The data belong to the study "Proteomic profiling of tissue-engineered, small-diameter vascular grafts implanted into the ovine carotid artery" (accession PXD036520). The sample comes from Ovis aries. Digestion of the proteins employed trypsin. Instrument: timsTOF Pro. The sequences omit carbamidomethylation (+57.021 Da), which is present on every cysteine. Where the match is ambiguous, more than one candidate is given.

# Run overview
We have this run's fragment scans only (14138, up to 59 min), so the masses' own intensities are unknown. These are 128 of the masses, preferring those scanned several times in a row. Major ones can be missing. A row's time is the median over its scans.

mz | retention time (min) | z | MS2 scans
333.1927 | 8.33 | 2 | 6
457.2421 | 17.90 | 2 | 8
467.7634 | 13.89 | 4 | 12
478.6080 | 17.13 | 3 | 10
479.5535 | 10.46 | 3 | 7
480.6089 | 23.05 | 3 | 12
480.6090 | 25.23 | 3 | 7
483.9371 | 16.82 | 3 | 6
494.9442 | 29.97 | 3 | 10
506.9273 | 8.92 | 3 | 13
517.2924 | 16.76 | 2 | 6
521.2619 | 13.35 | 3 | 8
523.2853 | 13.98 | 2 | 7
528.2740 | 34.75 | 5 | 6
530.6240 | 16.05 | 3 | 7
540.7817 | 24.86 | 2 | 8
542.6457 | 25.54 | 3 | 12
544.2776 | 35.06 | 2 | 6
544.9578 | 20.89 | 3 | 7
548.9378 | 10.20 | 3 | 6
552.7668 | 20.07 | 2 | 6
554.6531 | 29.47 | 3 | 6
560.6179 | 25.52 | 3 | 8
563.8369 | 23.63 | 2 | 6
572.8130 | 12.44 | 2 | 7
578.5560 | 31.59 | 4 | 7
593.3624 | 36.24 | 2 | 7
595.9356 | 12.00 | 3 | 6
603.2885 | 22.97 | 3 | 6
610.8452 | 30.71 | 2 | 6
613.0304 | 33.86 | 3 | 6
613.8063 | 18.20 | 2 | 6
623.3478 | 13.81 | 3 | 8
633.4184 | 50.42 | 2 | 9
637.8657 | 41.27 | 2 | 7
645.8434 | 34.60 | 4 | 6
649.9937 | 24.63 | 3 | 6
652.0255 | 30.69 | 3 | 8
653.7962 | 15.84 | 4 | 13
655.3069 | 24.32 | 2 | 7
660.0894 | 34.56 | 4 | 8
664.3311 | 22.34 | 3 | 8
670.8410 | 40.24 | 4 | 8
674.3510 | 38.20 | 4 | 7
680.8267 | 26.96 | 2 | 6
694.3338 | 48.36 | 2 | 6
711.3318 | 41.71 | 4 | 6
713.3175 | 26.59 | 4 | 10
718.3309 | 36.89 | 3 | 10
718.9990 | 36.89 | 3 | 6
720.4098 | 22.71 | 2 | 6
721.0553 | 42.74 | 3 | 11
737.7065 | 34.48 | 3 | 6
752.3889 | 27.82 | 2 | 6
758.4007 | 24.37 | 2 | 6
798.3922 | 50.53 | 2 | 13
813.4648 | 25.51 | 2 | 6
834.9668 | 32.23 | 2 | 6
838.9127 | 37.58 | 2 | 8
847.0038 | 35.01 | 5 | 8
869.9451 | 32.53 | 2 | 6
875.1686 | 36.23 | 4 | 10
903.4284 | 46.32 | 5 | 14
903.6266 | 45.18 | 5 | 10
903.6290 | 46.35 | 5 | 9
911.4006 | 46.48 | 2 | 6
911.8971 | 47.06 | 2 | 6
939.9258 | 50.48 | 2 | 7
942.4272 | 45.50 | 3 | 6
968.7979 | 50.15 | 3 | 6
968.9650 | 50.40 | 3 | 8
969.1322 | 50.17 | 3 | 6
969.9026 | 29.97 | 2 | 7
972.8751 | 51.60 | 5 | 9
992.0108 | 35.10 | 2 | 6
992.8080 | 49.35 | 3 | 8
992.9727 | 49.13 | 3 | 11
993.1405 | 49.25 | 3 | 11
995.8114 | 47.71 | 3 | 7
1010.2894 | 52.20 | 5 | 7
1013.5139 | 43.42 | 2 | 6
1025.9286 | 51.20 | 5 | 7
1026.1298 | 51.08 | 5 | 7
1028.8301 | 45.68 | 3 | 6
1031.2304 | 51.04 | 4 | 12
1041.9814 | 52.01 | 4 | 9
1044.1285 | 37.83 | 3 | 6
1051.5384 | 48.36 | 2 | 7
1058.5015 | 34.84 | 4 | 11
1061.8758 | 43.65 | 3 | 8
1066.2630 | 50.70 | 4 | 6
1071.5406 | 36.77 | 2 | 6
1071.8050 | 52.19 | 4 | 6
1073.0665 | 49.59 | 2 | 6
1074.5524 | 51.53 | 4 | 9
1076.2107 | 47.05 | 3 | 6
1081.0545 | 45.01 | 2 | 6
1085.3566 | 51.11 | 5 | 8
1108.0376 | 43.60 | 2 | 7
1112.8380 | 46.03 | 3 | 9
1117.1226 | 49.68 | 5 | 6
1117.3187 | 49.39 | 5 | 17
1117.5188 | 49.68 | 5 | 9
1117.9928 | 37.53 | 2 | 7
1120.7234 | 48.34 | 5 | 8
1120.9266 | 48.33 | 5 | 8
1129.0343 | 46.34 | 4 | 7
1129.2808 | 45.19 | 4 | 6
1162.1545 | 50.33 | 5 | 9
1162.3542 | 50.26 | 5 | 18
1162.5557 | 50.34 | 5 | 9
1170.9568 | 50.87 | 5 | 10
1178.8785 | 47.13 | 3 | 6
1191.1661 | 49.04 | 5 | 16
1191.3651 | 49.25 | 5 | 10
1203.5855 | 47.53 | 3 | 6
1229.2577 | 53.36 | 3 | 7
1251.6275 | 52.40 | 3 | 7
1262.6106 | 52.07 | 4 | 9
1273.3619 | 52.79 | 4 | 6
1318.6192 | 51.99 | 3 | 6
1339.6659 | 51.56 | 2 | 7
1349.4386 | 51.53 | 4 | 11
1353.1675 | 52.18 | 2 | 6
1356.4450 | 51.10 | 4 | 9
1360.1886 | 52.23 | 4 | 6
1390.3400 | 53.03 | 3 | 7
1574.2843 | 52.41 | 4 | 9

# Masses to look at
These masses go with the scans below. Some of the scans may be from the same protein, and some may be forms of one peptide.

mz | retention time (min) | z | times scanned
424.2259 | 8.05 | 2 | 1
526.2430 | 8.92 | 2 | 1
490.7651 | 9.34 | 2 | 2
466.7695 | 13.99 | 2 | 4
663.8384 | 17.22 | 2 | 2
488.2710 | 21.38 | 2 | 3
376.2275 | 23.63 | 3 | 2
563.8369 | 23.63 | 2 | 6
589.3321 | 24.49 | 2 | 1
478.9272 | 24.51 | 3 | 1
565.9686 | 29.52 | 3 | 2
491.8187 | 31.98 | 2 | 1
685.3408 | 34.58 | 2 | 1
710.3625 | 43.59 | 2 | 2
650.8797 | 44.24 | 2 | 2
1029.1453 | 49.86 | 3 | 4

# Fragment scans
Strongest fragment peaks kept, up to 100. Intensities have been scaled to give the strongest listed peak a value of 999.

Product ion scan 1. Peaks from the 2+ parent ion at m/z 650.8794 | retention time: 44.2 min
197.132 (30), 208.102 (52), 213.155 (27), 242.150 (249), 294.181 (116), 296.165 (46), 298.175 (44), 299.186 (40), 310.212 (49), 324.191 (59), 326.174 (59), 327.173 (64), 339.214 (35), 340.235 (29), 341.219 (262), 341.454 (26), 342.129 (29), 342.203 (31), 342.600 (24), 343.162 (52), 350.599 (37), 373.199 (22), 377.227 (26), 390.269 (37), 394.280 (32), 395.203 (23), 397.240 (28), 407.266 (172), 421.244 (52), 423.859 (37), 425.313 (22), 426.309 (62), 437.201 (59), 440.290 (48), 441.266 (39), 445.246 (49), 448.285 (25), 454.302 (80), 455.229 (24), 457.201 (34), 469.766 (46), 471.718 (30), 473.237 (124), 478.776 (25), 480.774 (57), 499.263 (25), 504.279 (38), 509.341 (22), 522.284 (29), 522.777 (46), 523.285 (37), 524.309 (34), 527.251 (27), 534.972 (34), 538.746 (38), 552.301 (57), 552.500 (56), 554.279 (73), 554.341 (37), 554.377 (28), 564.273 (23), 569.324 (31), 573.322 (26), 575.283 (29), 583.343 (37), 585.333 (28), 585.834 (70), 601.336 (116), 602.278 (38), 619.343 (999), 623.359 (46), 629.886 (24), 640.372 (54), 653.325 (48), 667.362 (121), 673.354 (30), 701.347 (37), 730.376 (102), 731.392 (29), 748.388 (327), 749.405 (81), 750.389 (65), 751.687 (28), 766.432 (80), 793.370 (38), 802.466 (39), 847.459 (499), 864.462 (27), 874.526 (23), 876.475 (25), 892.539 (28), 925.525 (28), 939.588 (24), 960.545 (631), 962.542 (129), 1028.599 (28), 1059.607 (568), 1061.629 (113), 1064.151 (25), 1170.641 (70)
Best hit: IQVLVEPDLFK
Probability: 0.99
Interpreted peaks: b2 at 242.150, y2 at 294.181, b3-NH3 at 324.191, VEP internal at 326.174, b3 at 341.219, EPD internal at 342.129, LVE internal at 342.203, y3 at 407.266, a4 at 426.309, QVLV internal at 440.290, b4 at 454.302, PDLF internal at 473.237, y8^2 at 480.774, y4-H2O at 504.279, y10-H2O^2 at 585.333, y5-H2O at 601.336, y5 at 619.343, y6-H2O at 730.376, y6 at 748.388, y7 at 847.459, b8-H2O at 876.475, y8 at 960.545, y9 at 1059.607, y10-NH3 at 1170.641

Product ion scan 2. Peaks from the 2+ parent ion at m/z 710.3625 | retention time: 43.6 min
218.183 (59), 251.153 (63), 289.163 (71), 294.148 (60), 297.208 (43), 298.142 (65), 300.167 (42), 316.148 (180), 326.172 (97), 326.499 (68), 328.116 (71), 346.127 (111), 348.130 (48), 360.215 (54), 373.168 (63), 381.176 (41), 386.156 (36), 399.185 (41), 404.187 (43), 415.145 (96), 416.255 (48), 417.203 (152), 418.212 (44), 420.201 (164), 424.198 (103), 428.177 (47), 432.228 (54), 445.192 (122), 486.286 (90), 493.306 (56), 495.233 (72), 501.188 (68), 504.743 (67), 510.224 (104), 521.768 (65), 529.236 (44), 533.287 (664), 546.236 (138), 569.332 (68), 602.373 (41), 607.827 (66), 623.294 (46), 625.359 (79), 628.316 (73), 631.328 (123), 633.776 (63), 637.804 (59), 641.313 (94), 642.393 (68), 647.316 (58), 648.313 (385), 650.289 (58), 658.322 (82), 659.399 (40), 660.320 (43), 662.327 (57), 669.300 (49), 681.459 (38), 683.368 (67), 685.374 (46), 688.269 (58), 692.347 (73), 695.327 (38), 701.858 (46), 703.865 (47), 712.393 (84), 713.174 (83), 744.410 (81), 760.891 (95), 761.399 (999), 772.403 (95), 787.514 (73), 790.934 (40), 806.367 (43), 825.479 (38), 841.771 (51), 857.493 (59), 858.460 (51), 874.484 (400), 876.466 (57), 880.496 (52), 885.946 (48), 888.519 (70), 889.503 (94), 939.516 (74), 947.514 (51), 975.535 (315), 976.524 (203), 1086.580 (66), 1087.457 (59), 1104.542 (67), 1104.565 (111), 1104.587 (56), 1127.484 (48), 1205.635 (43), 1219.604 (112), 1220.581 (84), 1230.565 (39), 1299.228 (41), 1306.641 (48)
Best hit: LSDETLLDIMNR
Probability: 0.99
Interpreted peaks: y2 at 289.163, b3-H2O at 298.142, b3 at 316.148, DET-H2O internal at 328.116, DET internal at 346.127, y3 at 420.201, b4 at 445.192, y4 at 533.287, b5 at 546.236, b6-H2O at 641.313, y5 at 648.313, p-NH3^2 at 701.858, a7 at 744.410, y6 at 761.399, b7 at 772.403, y7 at 874.484, y8 at 975.535, y9-H2O at 1086.580, y9 at 1104.565, y10 at 1219.604, y11 at 1306.641

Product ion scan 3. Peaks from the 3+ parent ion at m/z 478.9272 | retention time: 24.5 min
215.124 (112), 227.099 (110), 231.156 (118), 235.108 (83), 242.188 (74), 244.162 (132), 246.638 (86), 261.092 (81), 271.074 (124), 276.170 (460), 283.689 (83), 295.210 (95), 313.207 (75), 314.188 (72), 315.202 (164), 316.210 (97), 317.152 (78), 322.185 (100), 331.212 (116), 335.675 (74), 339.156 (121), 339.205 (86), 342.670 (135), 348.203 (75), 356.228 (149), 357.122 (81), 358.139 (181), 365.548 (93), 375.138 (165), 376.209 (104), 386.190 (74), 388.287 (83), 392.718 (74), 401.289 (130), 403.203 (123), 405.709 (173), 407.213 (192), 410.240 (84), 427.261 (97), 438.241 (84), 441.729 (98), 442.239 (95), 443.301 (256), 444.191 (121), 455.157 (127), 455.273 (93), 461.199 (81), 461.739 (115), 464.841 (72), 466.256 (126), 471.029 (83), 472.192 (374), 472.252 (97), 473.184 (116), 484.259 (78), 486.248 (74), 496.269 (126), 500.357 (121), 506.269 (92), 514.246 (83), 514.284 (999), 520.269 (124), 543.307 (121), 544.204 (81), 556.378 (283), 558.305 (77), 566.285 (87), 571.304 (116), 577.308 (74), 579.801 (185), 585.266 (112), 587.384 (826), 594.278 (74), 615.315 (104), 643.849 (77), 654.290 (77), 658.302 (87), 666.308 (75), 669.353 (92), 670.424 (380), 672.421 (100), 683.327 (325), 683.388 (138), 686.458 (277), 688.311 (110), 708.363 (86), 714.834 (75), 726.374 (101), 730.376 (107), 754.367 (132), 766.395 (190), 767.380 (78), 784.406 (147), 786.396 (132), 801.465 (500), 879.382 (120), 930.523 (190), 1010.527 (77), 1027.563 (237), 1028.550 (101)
Best hit: FKMPEMNIKAPK selected as M+1
Probability: 0.90
Interpreted peaks: y2 at 244.162, b2 at 276.170, y3 at 315.202, b5^2 at 317.152, NIK internal at 356.228, y7-NH3^2 at 392.718, b3 at 407.213, y4 at 443.301, b4-H2O at 486.248, y9^2 at 514.284, y5 at 556.378, y10^2 at 579.801, PEMNI internal at 585.266, y11^2 at 643.849, y6 at 670.424, y7 at 801.465, y8 at 930.523, y9-NH3 at 1010.527, y9 at 1027.563

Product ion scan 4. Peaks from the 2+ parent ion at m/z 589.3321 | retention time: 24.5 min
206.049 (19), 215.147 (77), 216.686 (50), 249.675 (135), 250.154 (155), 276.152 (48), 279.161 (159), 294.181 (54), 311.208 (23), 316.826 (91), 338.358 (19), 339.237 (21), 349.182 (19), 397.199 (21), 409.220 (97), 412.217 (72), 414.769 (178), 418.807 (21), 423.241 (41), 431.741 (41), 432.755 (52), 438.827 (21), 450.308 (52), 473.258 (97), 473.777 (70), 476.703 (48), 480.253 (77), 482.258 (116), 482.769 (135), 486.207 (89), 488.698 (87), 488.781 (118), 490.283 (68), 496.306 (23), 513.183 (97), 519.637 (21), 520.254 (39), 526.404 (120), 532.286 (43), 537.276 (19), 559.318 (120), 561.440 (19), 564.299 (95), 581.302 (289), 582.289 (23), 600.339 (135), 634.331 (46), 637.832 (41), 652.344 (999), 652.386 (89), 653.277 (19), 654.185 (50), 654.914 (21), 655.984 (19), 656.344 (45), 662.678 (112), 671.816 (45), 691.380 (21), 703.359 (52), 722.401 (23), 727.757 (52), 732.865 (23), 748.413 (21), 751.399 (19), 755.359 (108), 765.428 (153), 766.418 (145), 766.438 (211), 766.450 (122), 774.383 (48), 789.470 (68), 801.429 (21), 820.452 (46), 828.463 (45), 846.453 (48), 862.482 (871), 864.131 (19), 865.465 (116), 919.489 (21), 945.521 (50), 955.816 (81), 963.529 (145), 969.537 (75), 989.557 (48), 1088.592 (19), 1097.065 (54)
Best hit: TLTPIATAYAR
Probability: 0.99
Interpreted peaks: y3 at 409.220, y8^2 at 431.741, y9-H2O^2 at 473.258, y4 at 480.253, y5 at 581.302, y6-H2O at 634.331, y6 at 652.344, y7 at 765.428, y8 at 862.482, y9-H2O at 945.521, y9 at 963.529

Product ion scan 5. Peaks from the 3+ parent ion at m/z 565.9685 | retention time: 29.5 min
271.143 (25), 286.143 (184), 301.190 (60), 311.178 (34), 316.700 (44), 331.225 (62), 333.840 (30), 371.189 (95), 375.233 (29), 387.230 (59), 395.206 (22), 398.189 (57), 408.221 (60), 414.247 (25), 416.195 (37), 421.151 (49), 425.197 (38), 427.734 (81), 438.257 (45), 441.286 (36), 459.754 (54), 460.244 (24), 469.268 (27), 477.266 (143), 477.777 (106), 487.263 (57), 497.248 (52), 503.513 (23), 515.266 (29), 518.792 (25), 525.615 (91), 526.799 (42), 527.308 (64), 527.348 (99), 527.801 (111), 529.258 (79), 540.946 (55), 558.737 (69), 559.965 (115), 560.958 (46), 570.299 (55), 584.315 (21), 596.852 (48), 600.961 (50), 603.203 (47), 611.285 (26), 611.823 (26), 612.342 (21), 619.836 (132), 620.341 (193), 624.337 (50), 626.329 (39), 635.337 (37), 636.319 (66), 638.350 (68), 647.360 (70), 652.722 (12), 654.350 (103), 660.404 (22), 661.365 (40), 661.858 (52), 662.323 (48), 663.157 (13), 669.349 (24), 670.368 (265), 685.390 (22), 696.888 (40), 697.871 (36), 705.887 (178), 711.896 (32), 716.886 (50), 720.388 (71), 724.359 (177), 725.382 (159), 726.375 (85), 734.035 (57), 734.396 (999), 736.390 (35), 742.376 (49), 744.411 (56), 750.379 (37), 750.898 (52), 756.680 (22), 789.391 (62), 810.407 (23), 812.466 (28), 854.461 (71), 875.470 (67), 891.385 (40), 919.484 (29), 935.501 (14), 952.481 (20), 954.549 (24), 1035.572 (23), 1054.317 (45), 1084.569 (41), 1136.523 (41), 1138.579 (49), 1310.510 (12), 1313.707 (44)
Best hit: DLGATWVVLGHSERR
Probability: 0.99
Interpreted peaks: b3 at 286.143, y2 at 331.225, y6^2 at 371.189, LGHS internal at 395.206, GATW internal at 416.195, y7^2 at 427.734, y8^2 at 477.266, y9^2 at 526.799, p-H2O^3 at 559.965, y10^2 at 619.836, y10^2 M+1 at 620.341, y11-H2O^2 at 661.365, y11-NH3^2 at 661.858, y11^2 at 670.368, y12-H2O^2 at 696.888, y12^2 at 705.887, y6-NH3 at 724.359, y13-H2O^2 at 725.382, y13^2 at 734.396, y7 at 854.461, y8-H2O at 935.501, y9-NH3 at 1035.572

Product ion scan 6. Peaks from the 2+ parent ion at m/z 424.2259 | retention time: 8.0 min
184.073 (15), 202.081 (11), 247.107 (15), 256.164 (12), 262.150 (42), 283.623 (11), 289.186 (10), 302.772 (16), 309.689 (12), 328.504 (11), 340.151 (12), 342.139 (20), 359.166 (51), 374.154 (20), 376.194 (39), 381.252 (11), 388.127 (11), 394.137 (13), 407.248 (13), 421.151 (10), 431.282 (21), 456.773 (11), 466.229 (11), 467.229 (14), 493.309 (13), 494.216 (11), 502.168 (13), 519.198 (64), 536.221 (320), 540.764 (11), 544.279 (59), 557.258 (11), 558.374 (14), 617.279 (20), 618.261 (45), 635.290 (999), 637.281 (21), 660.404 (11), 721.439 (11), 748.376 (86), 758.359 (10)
Best hit: VIVCNSR
Probability: 0.99
Interpreted peaks: NS-H2O internal at 184.073, NS internal at 202.081, y2 at 262.150, y3-NH3 at 359.166, y3 at 376.194, y4-NH3 at 519.198, y4 at 536.221, y5-H2O at 617.279, y5-NH3 at 618.261, y5 at 635.290, y6 at 748.376

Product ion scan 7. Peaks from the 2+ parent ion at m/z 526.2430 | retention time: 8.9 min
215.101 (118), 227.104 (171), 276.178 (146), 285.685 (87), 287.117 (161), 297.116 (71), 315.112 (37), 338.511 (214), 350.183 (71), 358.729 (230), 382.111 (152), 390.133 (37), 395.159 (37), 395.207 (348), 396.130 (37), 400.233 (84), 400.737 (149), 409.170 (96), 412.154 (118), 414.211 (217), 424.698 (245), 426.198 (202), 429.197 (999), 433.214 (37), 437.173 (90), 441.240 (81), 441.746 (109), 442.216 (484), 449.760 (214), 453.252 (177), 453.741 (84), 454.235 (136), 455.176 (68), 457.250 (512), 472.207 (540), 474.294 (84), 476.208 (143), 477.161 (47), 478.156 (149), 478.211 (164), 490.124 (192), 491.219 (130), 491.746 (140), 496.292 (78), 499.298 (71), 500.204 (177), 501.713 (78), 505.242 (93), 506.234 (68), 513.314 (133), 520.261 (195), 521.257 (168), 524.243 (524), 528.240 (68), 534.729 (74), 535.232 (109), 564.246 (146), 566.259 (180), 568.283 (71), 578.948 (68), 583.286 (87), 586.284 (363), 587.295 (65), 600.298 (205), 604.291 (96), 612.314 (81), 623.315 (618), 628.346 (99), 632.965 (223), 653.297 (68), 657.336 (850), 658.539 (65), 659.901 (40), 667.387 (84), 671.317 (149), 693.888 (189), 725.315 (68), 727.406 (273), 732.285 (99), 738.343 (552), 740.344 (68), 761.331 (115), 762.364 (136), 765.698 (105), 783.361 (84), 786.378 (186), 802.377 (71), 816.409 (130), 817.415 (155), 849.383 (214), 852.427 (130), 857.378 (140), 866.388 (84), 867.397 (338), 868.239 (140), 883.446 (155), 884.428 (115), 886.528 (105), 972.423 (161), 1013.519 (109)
Best hit: GQQDVEGYR
Probability: 0.99
Interpreted peaks: b3-NH3 at 297.116, y3 at 395.207, b4-NH3 at 412.154, y7-H2O^2 at 424.698, y4-H2O at 506.234, y4 at 524.243, b5 at 528.240, y5 at 623.315, y6 at 738.343, y7-NH3 at 849.383, y7 at 866.388

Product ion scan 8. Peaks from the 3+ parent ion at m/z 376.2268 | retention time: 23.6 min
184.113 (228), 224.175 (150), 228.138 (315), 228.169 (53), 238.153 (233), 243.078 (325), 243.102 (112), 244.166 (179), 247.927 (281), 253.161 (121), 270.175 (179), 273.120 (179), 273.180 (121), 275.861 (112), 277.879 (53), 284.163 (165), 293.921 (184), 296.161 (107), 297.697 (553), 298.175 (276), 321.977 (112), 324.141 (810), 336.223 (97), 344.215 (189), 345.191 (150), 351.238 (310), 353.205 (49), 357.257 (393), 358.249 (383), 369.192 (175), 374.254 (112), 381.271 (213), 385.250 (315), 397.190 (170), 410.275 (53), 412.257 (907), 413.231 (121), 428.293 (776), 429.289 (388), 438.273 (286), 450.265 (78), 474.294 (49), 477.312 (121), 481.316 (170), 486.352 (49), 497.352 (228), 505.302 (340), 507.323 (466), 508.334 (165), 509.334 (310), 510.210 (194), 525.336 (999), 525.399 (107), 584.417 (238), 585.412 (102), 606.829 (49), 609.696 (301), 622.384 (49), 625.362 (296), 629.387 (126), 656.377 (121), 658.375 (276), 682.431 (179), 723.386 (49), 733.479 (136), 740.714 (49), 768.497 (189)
Best hit: VQMPSVKLPK
Probability: 0.90
Interpreted peaks: b2 at 228.138, y2 at 244.166, y6^2 at 336.223, y8^2 at 450.265, y9-H2O^2 at 505.302, y5 at 584.417, y7 at 768.497

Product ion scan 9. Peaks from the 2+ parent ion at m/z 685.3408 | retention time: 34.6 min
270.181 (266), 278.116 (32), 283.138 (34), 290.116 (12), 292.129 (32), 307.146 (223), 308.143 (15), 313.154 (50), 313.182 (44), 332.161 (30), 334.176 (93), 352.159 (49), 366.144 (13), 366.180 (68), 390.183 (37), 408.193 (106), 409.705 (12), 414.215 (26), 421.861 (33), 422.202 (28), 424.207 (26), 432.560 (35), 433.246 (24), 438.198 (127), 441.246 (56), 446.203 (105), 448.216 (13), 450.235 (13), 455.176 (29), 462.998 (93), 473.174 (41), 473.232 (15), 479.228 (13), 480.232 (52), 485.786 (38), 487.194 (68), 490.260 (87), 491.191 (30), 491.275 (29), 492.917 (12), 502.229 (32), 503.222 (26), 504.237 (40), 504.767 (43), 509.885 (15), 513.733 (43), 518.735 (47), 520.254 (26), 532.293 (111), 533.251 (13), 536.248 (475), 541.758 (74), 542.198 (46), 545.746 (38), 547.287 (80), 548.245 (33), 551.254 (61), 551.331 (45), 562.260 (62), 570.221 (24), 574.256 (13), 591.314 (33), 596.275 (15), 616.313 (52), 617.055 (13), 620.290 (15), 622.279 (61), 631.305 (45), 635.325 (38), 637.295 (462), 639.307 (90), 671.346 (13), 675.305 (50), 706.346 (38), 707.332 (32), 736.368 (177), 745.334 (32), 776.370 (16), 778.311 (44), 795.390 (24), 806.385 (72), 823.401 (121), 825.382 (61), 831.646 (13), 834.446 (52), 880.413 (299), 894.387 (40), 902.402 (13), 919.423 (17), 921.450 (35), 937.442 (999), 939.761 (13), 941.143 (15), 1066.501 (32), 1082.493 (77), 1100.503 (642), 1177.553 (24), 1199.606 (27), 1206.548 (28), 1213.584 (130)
Best hit: [+43.0058]-IIYGGSVTGATCK
Probability: 0.85
Interpreted peaks: b2 at 270.181, YGG internal at 278.116, y2-NH3 at 290.116, y2 at 307.146, IYG internal at 334.176, y3-H2O at 390.183, y3 at 408.193, b3 at 433.246, y4 at 479.228, b4 at 490.260, y5 at 536.248, y11-H2O^2 at 541.758, b5 at 547.287, b6-H2O at 616.313, y6 at 637.295, y7 at 736.368, y8-NH3 at 806.385, y8 at 823.401, b8 at 834.446, y9 at 880.413, y10-H2O at 919.423, y10 at 937.442, y11-H2O at 1082.493, y11 at 1100.503, y12 at 1213.584

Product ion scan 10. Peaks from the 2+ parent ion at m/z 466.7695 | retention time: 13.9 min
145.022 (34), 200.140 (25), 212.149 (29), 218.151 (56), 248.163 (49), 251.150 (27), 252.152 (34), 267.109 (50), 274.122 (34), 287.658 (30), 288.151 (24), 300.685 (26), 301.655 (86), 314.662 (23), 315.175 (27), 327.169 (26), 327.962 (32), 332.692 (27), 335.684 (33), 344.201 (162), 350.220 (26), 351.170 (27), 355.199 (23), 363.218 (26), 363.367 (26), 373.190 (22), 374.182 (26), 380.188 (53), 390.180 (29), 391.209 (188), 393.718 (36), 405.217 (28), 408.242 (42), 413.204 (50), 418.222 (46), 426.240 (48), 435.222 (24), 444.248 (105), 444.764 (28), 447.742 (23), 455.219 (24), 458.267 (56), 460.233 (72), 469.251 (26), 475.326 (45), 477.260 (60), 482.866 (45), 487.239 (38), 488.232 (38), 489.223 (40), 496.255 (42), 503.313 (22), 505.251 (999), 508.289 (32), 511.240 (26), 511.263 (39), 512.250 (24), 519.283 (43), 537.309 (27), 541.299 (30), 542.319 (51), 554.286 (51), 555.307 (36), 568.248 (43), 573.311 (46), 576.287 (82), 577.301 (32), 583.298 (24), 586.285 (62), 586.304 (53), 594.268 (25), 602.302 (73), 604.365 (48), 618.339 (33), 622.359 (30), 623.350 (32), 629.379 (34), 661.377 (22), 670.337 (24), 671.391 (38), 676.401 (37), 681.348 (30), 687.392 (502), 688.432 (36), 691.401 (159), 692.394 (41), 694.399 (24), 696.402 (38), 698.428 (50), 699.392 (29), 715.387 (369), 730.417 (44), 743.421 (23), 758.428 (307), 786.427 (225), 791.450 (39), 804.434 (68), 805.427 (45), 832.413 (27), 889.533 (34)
Best hit: SFRNPLAK
Probability: 0.90
Interpreted peaks: y2-H2O at 200.140, y2 at 218.151, b5^2 at 301.655, a3 at 363.218, b3-NH3 at 374.182, b3 at 391.209, b7^2 at 393.718, FRN internal at 418.222, b4-H2O at 487.239, b4-NH3 at 488.232, b4 at 505.251, b5 at 602.302, a6 at 687.392, y6 at 698.428, b6 at 715.387, a7 at 758.428, b7 at 786.427
Probably mixed in: LCVLHEKTPVSEKVTK [z=4] - b2 at 274.122, b3 at 373.190, y4 at 475.326, y5 at 604.365, y6 at 691.401

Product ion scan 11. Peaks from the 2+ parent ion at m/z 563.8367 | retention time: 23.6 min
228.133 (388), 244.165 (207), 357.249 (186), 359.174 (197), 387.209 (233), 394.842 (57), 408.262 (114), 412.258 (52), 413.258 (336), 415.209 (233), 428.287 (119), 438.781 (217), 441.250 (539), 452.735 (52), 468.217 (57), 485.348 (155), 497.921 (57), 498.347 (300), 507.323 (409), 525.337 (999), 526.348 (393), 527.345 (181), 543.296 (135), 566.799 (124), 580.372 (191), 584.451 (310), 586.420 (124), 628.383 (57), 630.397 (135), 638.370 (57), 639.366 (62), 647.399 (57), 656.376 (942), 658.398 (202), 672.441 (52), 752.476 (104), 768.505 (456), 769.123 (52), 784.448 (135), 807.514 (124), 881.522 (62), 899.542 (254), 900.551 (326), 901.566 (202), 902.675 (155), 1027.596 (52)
The same neutral mass as scan 8, at another charge and at about the same time. The peaks in common include that scan's b2, y2 and y7.
Best hit: VQMPSVKLPK
Probability: 0.99
Interpreted peaks: b2 at 228.133, y2 at 244.165, y3 at 357.249, b3 at 359.174, y4 at 485.348, y7 at 768.505, y8-H2O at 881.522, y8 at 899.542, y9 at 1027.596

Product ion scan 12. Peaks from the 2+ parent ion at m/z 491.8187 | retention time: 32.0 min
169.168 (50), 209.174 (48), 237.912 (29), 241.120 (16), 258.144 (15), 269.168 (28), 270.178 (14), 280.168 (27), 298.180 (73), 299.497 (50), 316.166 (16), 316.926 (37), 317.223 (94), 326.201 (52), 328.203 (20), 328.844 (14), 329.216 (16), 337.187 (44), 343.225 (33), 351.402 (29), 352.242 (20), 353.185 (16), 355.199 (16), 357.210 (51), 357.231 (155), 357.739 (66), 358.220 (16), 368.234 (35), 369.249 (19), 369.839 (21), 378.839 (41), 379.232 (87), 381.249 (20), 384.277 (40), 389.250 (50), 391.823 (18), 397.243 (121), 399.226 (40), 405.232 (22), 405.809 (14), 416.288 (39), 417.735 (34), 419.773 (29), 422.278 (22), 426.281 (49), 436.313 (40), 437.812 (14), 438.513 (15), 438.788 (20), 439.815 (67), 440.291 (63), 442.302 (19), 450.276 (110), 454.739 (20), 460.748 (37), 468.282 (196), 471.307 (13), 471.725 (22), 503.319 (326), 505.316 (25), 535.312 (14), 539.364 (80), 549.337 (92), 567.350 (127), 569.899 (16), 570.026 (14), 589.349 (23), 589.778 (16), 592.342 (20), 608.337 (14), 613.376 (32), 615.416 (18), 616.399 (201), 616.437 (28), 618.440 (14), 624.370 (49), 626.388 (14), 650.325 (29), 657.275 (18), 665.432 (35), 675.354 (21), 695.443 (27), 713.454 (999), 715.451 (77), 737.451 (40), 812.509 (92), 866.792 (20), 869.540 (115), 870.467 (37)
Best hit: IGVPLSVAVK
Probability: 0.99
Interpreted peaks: SVA internal at 258.144, b3 at 270.178, y3 at 317.223, SVAV internal at 357.210, y7^2 at 357.231, VPLS internal at 397.243, y4 at 416.288, PLSVA internal at 468.282, y5 at 503.319, b6-H2O at 549.337, b6 at 567.350, y6 at 616.399, y7-H2O at 695.443, y7 at 713.454, b8 at 737.451, y8 at 812.509, y9 at 869.540

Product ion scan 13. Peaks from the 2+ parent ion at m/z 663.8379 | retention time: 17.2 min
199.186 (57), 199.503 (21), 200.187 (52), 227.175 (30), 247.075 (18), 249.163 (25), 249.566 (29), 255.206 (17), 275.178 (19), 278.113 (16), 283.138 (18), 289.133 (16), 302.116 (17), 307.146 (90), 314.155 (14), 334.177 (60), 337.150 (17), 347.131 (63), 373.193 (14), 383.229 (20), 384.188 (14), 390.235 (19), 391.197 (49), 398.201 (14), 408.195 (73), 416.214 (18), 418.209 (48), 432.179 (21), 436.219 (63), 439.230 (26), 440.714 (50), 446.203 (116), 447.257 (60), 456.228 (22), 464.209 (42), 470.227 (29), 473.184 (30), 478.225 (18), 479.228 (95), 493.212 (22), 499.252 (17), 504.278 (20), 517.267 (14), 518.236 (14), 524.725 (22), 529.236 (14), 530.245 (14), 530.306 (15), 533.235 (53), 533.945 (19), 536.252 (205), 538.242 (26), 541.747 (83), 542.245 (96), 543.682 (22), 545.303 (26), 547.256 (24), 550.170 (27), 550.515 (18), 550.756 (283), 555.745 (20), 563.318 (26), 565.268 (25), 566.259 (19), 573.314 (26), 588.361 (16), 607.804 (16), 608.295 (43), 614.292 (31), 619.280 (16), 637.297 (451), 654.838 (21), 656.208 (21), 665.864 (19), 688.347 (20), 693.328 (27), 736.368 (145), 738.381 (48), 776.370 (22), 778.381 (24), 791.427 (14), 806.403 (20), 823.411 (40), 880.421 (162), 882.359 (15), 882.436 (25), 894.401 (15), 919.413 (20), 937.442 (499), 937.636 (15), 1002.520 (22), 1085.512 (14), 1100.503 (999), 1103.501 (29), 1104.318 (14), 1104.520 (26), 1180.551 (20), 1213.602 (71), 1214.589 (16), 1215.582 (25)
Compared with scan 9, the neutral mass is about 43.01 Da lighter. The peaks in common include scan 9's y5, y6, y7, y8, y9, y10, y11 and y12. Shifted by that mass: scan 9's b2 to 227.175, b3 to 390.235, b4 to 447.257, b5 to 504.278, b8 to 791.427.
Best hit: IIYGGSVTGATCK
Probability: 0.99
Interpreted peaks: b2 at 227.175, YGG internal at 278.113, y2-H2O at 289.133, y2 at 307.146, IYG internal at 334.177, b3 at 390.235, IYGG internal at 391.197, y3 at 408.195, y9^2 at 440.714, b4 at 447.257, y4 at 479.228, b5 at 504.278, y5-H2O at 518.236, y5 at 536.252, y11-H2O^2 at 541.747, y11-NH3^2 at 542.245, y11^2 at 550.756, b6-H2O at 573.314, y6-H2O at 619.280, y6 at 637.297, p-H2O^2 at 654.838, y7 at 736.368, b8 at 791.427, y8 at 823.411, y9 at 880.421, y10-H2O at 919.413, y10 at 937.442, b11-H2O at 1002.520, y11 at 1100.503, b12 at 1180.551, y12 at 1213.602

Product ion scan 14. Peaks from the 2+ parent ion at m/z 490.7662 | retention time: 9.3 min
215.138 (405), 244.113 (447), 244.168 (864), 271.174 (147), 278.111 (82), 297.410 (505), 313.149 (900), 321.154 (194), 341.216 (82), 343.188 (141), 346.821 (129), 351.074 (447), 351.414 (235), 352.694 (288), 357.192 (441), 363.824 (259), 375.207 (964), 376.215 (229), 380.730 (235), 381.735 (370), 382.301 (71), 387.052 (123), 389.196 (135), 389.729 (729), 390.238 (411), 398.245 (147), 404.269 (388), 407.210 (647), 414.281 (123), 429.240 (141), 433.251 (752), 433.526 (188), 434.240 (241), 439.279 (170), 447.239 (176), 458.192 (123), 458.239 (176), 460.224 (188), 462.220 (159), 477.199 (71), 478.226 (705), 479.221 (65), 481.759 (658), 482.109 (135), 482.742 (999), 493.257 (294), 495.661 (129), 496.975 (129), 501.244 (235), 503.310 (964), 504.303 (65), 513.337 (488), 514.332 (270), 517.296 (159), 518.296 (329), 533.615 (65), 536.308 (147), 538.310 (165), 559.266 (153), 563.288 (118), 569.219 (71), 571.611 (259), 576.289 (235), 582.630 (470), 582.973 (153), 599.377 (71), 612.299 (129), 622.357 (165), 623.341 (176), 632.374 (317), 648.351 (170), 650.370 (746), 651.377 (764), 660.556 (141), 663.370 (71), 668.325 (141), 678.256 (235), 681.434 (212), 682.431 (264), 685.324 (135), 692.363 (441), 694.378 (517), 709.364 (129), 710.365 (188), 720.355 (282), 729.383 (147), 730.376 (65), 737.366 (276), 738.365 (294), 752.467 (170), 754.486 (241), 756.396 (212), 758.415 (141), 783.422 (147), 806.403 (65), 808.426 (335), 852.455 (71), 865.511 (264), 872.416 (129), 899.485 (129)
Best hit: DSKFKMPK
Probability: 0.99
Interpreted peaks: y2 at 244.168, b3-H2O at 313.149, y3 at 375.207, y6^2 at 389.729, KFK internal at 404.269, FKM internal at 407.210, y7^2 at 433.251, b4-H2O at 460.224, b4 at 478.226, p-H2O^2 at 481.759, y4 at 503.310, y5 at 650.370, b6 at 737.366, y7 at 865.511

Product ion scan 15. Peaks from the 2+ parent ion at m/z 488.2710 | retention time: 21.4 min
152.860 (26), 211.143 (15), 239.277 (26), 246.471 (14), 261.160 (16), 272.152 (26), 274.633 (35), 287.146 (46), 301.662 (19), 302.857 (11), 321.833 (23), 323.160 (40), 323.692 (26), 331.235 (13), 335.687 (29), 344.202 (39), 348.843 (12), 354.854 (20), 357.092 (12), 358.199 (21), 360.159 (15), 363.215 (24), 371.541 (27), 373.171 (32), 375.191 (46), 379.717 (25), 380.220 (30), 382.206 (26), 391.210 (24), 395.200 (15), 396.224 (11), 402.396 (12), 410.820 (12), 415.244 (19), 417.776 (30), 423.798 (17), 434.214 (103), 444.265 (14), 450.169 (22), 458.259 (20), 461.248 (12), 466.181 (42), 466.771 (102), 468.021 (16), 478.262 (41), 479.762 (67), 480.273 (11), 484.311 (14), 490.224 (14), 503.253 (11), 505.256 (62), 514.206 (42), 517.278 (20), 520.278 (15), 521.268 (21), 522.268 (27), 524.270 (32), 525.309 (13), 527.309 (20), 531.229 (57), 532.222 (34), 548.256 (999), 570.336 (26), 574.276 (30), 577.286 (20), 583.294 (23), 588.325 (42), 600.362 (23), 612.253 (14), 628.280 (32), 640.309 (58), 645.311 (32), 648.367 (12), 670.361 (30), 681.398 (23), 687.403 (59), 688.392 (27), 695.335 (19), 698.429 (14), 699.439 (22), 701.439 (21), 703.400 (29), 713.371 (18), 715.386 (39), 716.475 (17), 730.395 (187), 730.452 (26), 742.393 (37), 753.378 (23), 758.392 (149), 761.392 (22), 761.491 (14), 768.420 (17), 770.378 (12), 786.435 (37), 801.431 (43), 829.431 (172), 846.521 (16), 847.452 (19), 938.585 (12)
Relative to scan 10, this peptide measures about 43.00 Da heavier. Shared peaks include scan 10's y6. Shifted by that mass, divided by the ion's charge: that scan's b3 to 434.214, b4 to 548.256, b5 to 645.311, b5^2 to 323.160, b6 to 758.392.
Best hit: [+43.0058]-SFRNPLAK
Probability: 0.85
Interpreted peaks: PL internal at 211.143, b4^2 at 274.633, b5^2 at 323.160, y3 at 331.235, NPLA internal at 396.224, b3 at 434.214, p-NH3^2 at 479.762, y5-NH3 at 525.309, b4-NH3 at 531.229, b4 at 548.256, b5-NH3 at 628.280, b5 at 645.311, y6-NH3 at 681.398, y6 at 698.429, a6 at 730.395, b6 at 758.392, a7 at 801.431, b7 at 829.431

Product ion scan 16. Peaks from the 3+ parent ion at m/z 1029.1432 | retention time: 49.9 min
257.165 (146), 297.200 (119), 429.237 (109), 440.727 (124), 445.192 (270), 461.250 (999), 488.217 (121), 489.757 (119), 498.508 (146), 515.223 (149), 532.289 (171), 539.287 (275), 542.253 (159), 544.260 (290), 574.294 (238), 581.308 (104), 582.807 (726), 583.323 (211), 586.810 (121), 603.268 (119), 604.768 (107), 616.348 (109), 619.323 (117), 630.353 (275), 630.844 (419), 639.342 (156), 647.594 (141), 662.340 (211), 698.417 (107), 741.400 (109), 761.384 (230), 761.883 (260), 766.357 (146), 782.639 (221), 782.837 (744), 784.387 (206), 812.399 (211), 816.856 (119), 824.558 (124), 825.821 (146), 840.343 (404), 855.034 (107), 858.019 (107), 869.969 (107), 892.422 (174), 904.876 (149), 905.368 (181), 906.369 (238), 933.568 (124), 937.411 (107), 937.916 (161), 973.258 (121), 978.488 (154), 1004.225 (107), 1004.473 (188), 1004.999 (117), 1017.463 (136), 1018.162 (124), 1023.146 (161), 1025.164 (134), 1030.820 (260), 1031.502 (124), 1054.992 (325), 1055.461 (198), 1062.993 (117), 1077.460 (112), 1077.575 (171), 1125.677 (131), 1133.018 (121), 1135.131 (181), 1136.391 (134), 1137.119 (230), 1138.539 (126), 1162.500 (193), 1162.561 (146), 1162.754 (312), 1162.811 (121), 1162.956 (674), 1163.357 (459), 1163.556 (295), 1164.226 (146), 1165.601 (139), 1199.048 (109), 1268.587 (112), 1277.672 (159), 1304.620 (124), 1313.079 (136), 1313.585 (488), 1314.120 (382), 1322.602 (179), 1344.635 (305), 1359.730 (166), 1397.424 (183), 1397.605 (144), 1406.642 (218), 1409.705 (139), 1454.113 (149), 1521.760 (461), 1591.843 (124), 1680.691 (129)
Best hit: SFIRDYPVVSIEDPFDQDDWEAWQK
Probability: 0.90
Interpreted peaks: VSIE internal at 429.237, SIED internal at 445.192, y3 at 461.250, PFDQ internal at 488.217, b8^2 at 489.757, EAWQ internal at 515.223, y4 at 532.289, b9^2 at 539.287, b10-NH3^2 at 574.294, b10^2 at 582.807, y9^2 at 603.268, b5 at 619.323, b11-H2O^2 at 630.353, b11-NH3^2 at 630.844, b11^2 at 639.342, b13^2 at 761.384, b13^2 M+1 at 761.883, y12^2 at 782.837, y13^2 at 840.343, y14^2 at 904.876, b8 at 978.488, b17^2 at 1004.999, p-H2O^3 at 1023.146, y8 at 1077.460, b9 at 1077.575, b21-H2O^2 at 1268.587, b11 at 1277.672, b22^2 at 1313.079, b23-NH3^2 at 1397.605, b13 at 1521.760

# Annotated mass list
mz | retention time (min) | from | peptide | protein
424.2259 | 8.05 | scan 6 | VIVCNSR | LGALS3
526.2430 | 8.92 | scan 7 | GQQDVEGYR | C4a anaphylatoxin (A0A836CVH6)
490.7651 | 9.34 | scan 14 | DSKFKMPK | PDZ domain-containing protein (A0A835ZS56)
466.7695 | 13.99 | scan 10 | SFRNPLAK | phosphopyruvate hydratase (A0A836A8M8)
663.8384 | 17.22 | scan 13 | IIYGGSVTGATCK | TPI1
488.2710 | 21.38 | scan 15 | [+43.0058]-SFRNPLAK | phosphopyruvate hydratase (A0A836A8M8)
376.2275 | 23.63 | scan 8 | VQMPSVKLPK | PDZ domain-containing protein (A0A835ZS56)
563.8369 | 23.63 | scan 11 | VQMPSVKLPK | PDZ domain-containing protein (A0A835ZS56)
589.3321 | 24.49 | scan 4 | TLTPIATAYAR | ATIC
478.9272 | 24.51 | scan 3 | FKMPEMNIKAPK selected as M+1 | AHNAK
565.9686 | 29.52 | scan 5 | DLGATWVVLGHSERR | TPI1
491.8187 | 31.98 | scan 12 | IGVPLSVAVK | C4a anaphylatoxin (A0A836CVH6)
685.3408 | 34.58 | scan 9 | [+43.0058]-IIYGGSVTGATCK | TPI1
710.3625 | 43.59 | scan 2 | LSDETLLDIMNR | HK1
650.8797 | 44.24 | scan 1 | IQVLVEPDLFK | LGALS3
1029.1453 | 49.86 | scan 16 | SFIRDYPVVSIEDPFDQDDWEAWQK | phosphopyruvate hydratase (A0A836A8M8)

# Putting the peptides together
- Scans 1 and 6: 2 peptides of Galectin 3 (LGALS3, A0AC11BWA1). These scans cover residues 178-184 and 208-218 of its 258 residues.
- Scans 5, 9 and 13: 2 peptides of Triosephosphate isomerase (TPI1, A0A6M6R7Y5). These scans cover residues 123-137 and 244-256 of its 286 residues.
- Scans 7 and 12: 2 peptides of C4a anaphylatoxin (JEQ12_010475, A0A836CVH6). These scans cover residues 33-42 and 1603-1611 of its 1742 residues.
- Scans 8, 11 and 14: 2 peptides of PDZ domain-containing protein (JEQ12_008109, A0A835ZS56). These scans cover residues 681-690 and 752-759 of its 4106 residues.
- Scans 10, 15 and 16: 2 peptides of phosphopyruvate hydratase (JEQ12_003735, A0A836A8M8). These scans cover residues 299-323 and 444-451 of its 451 residues.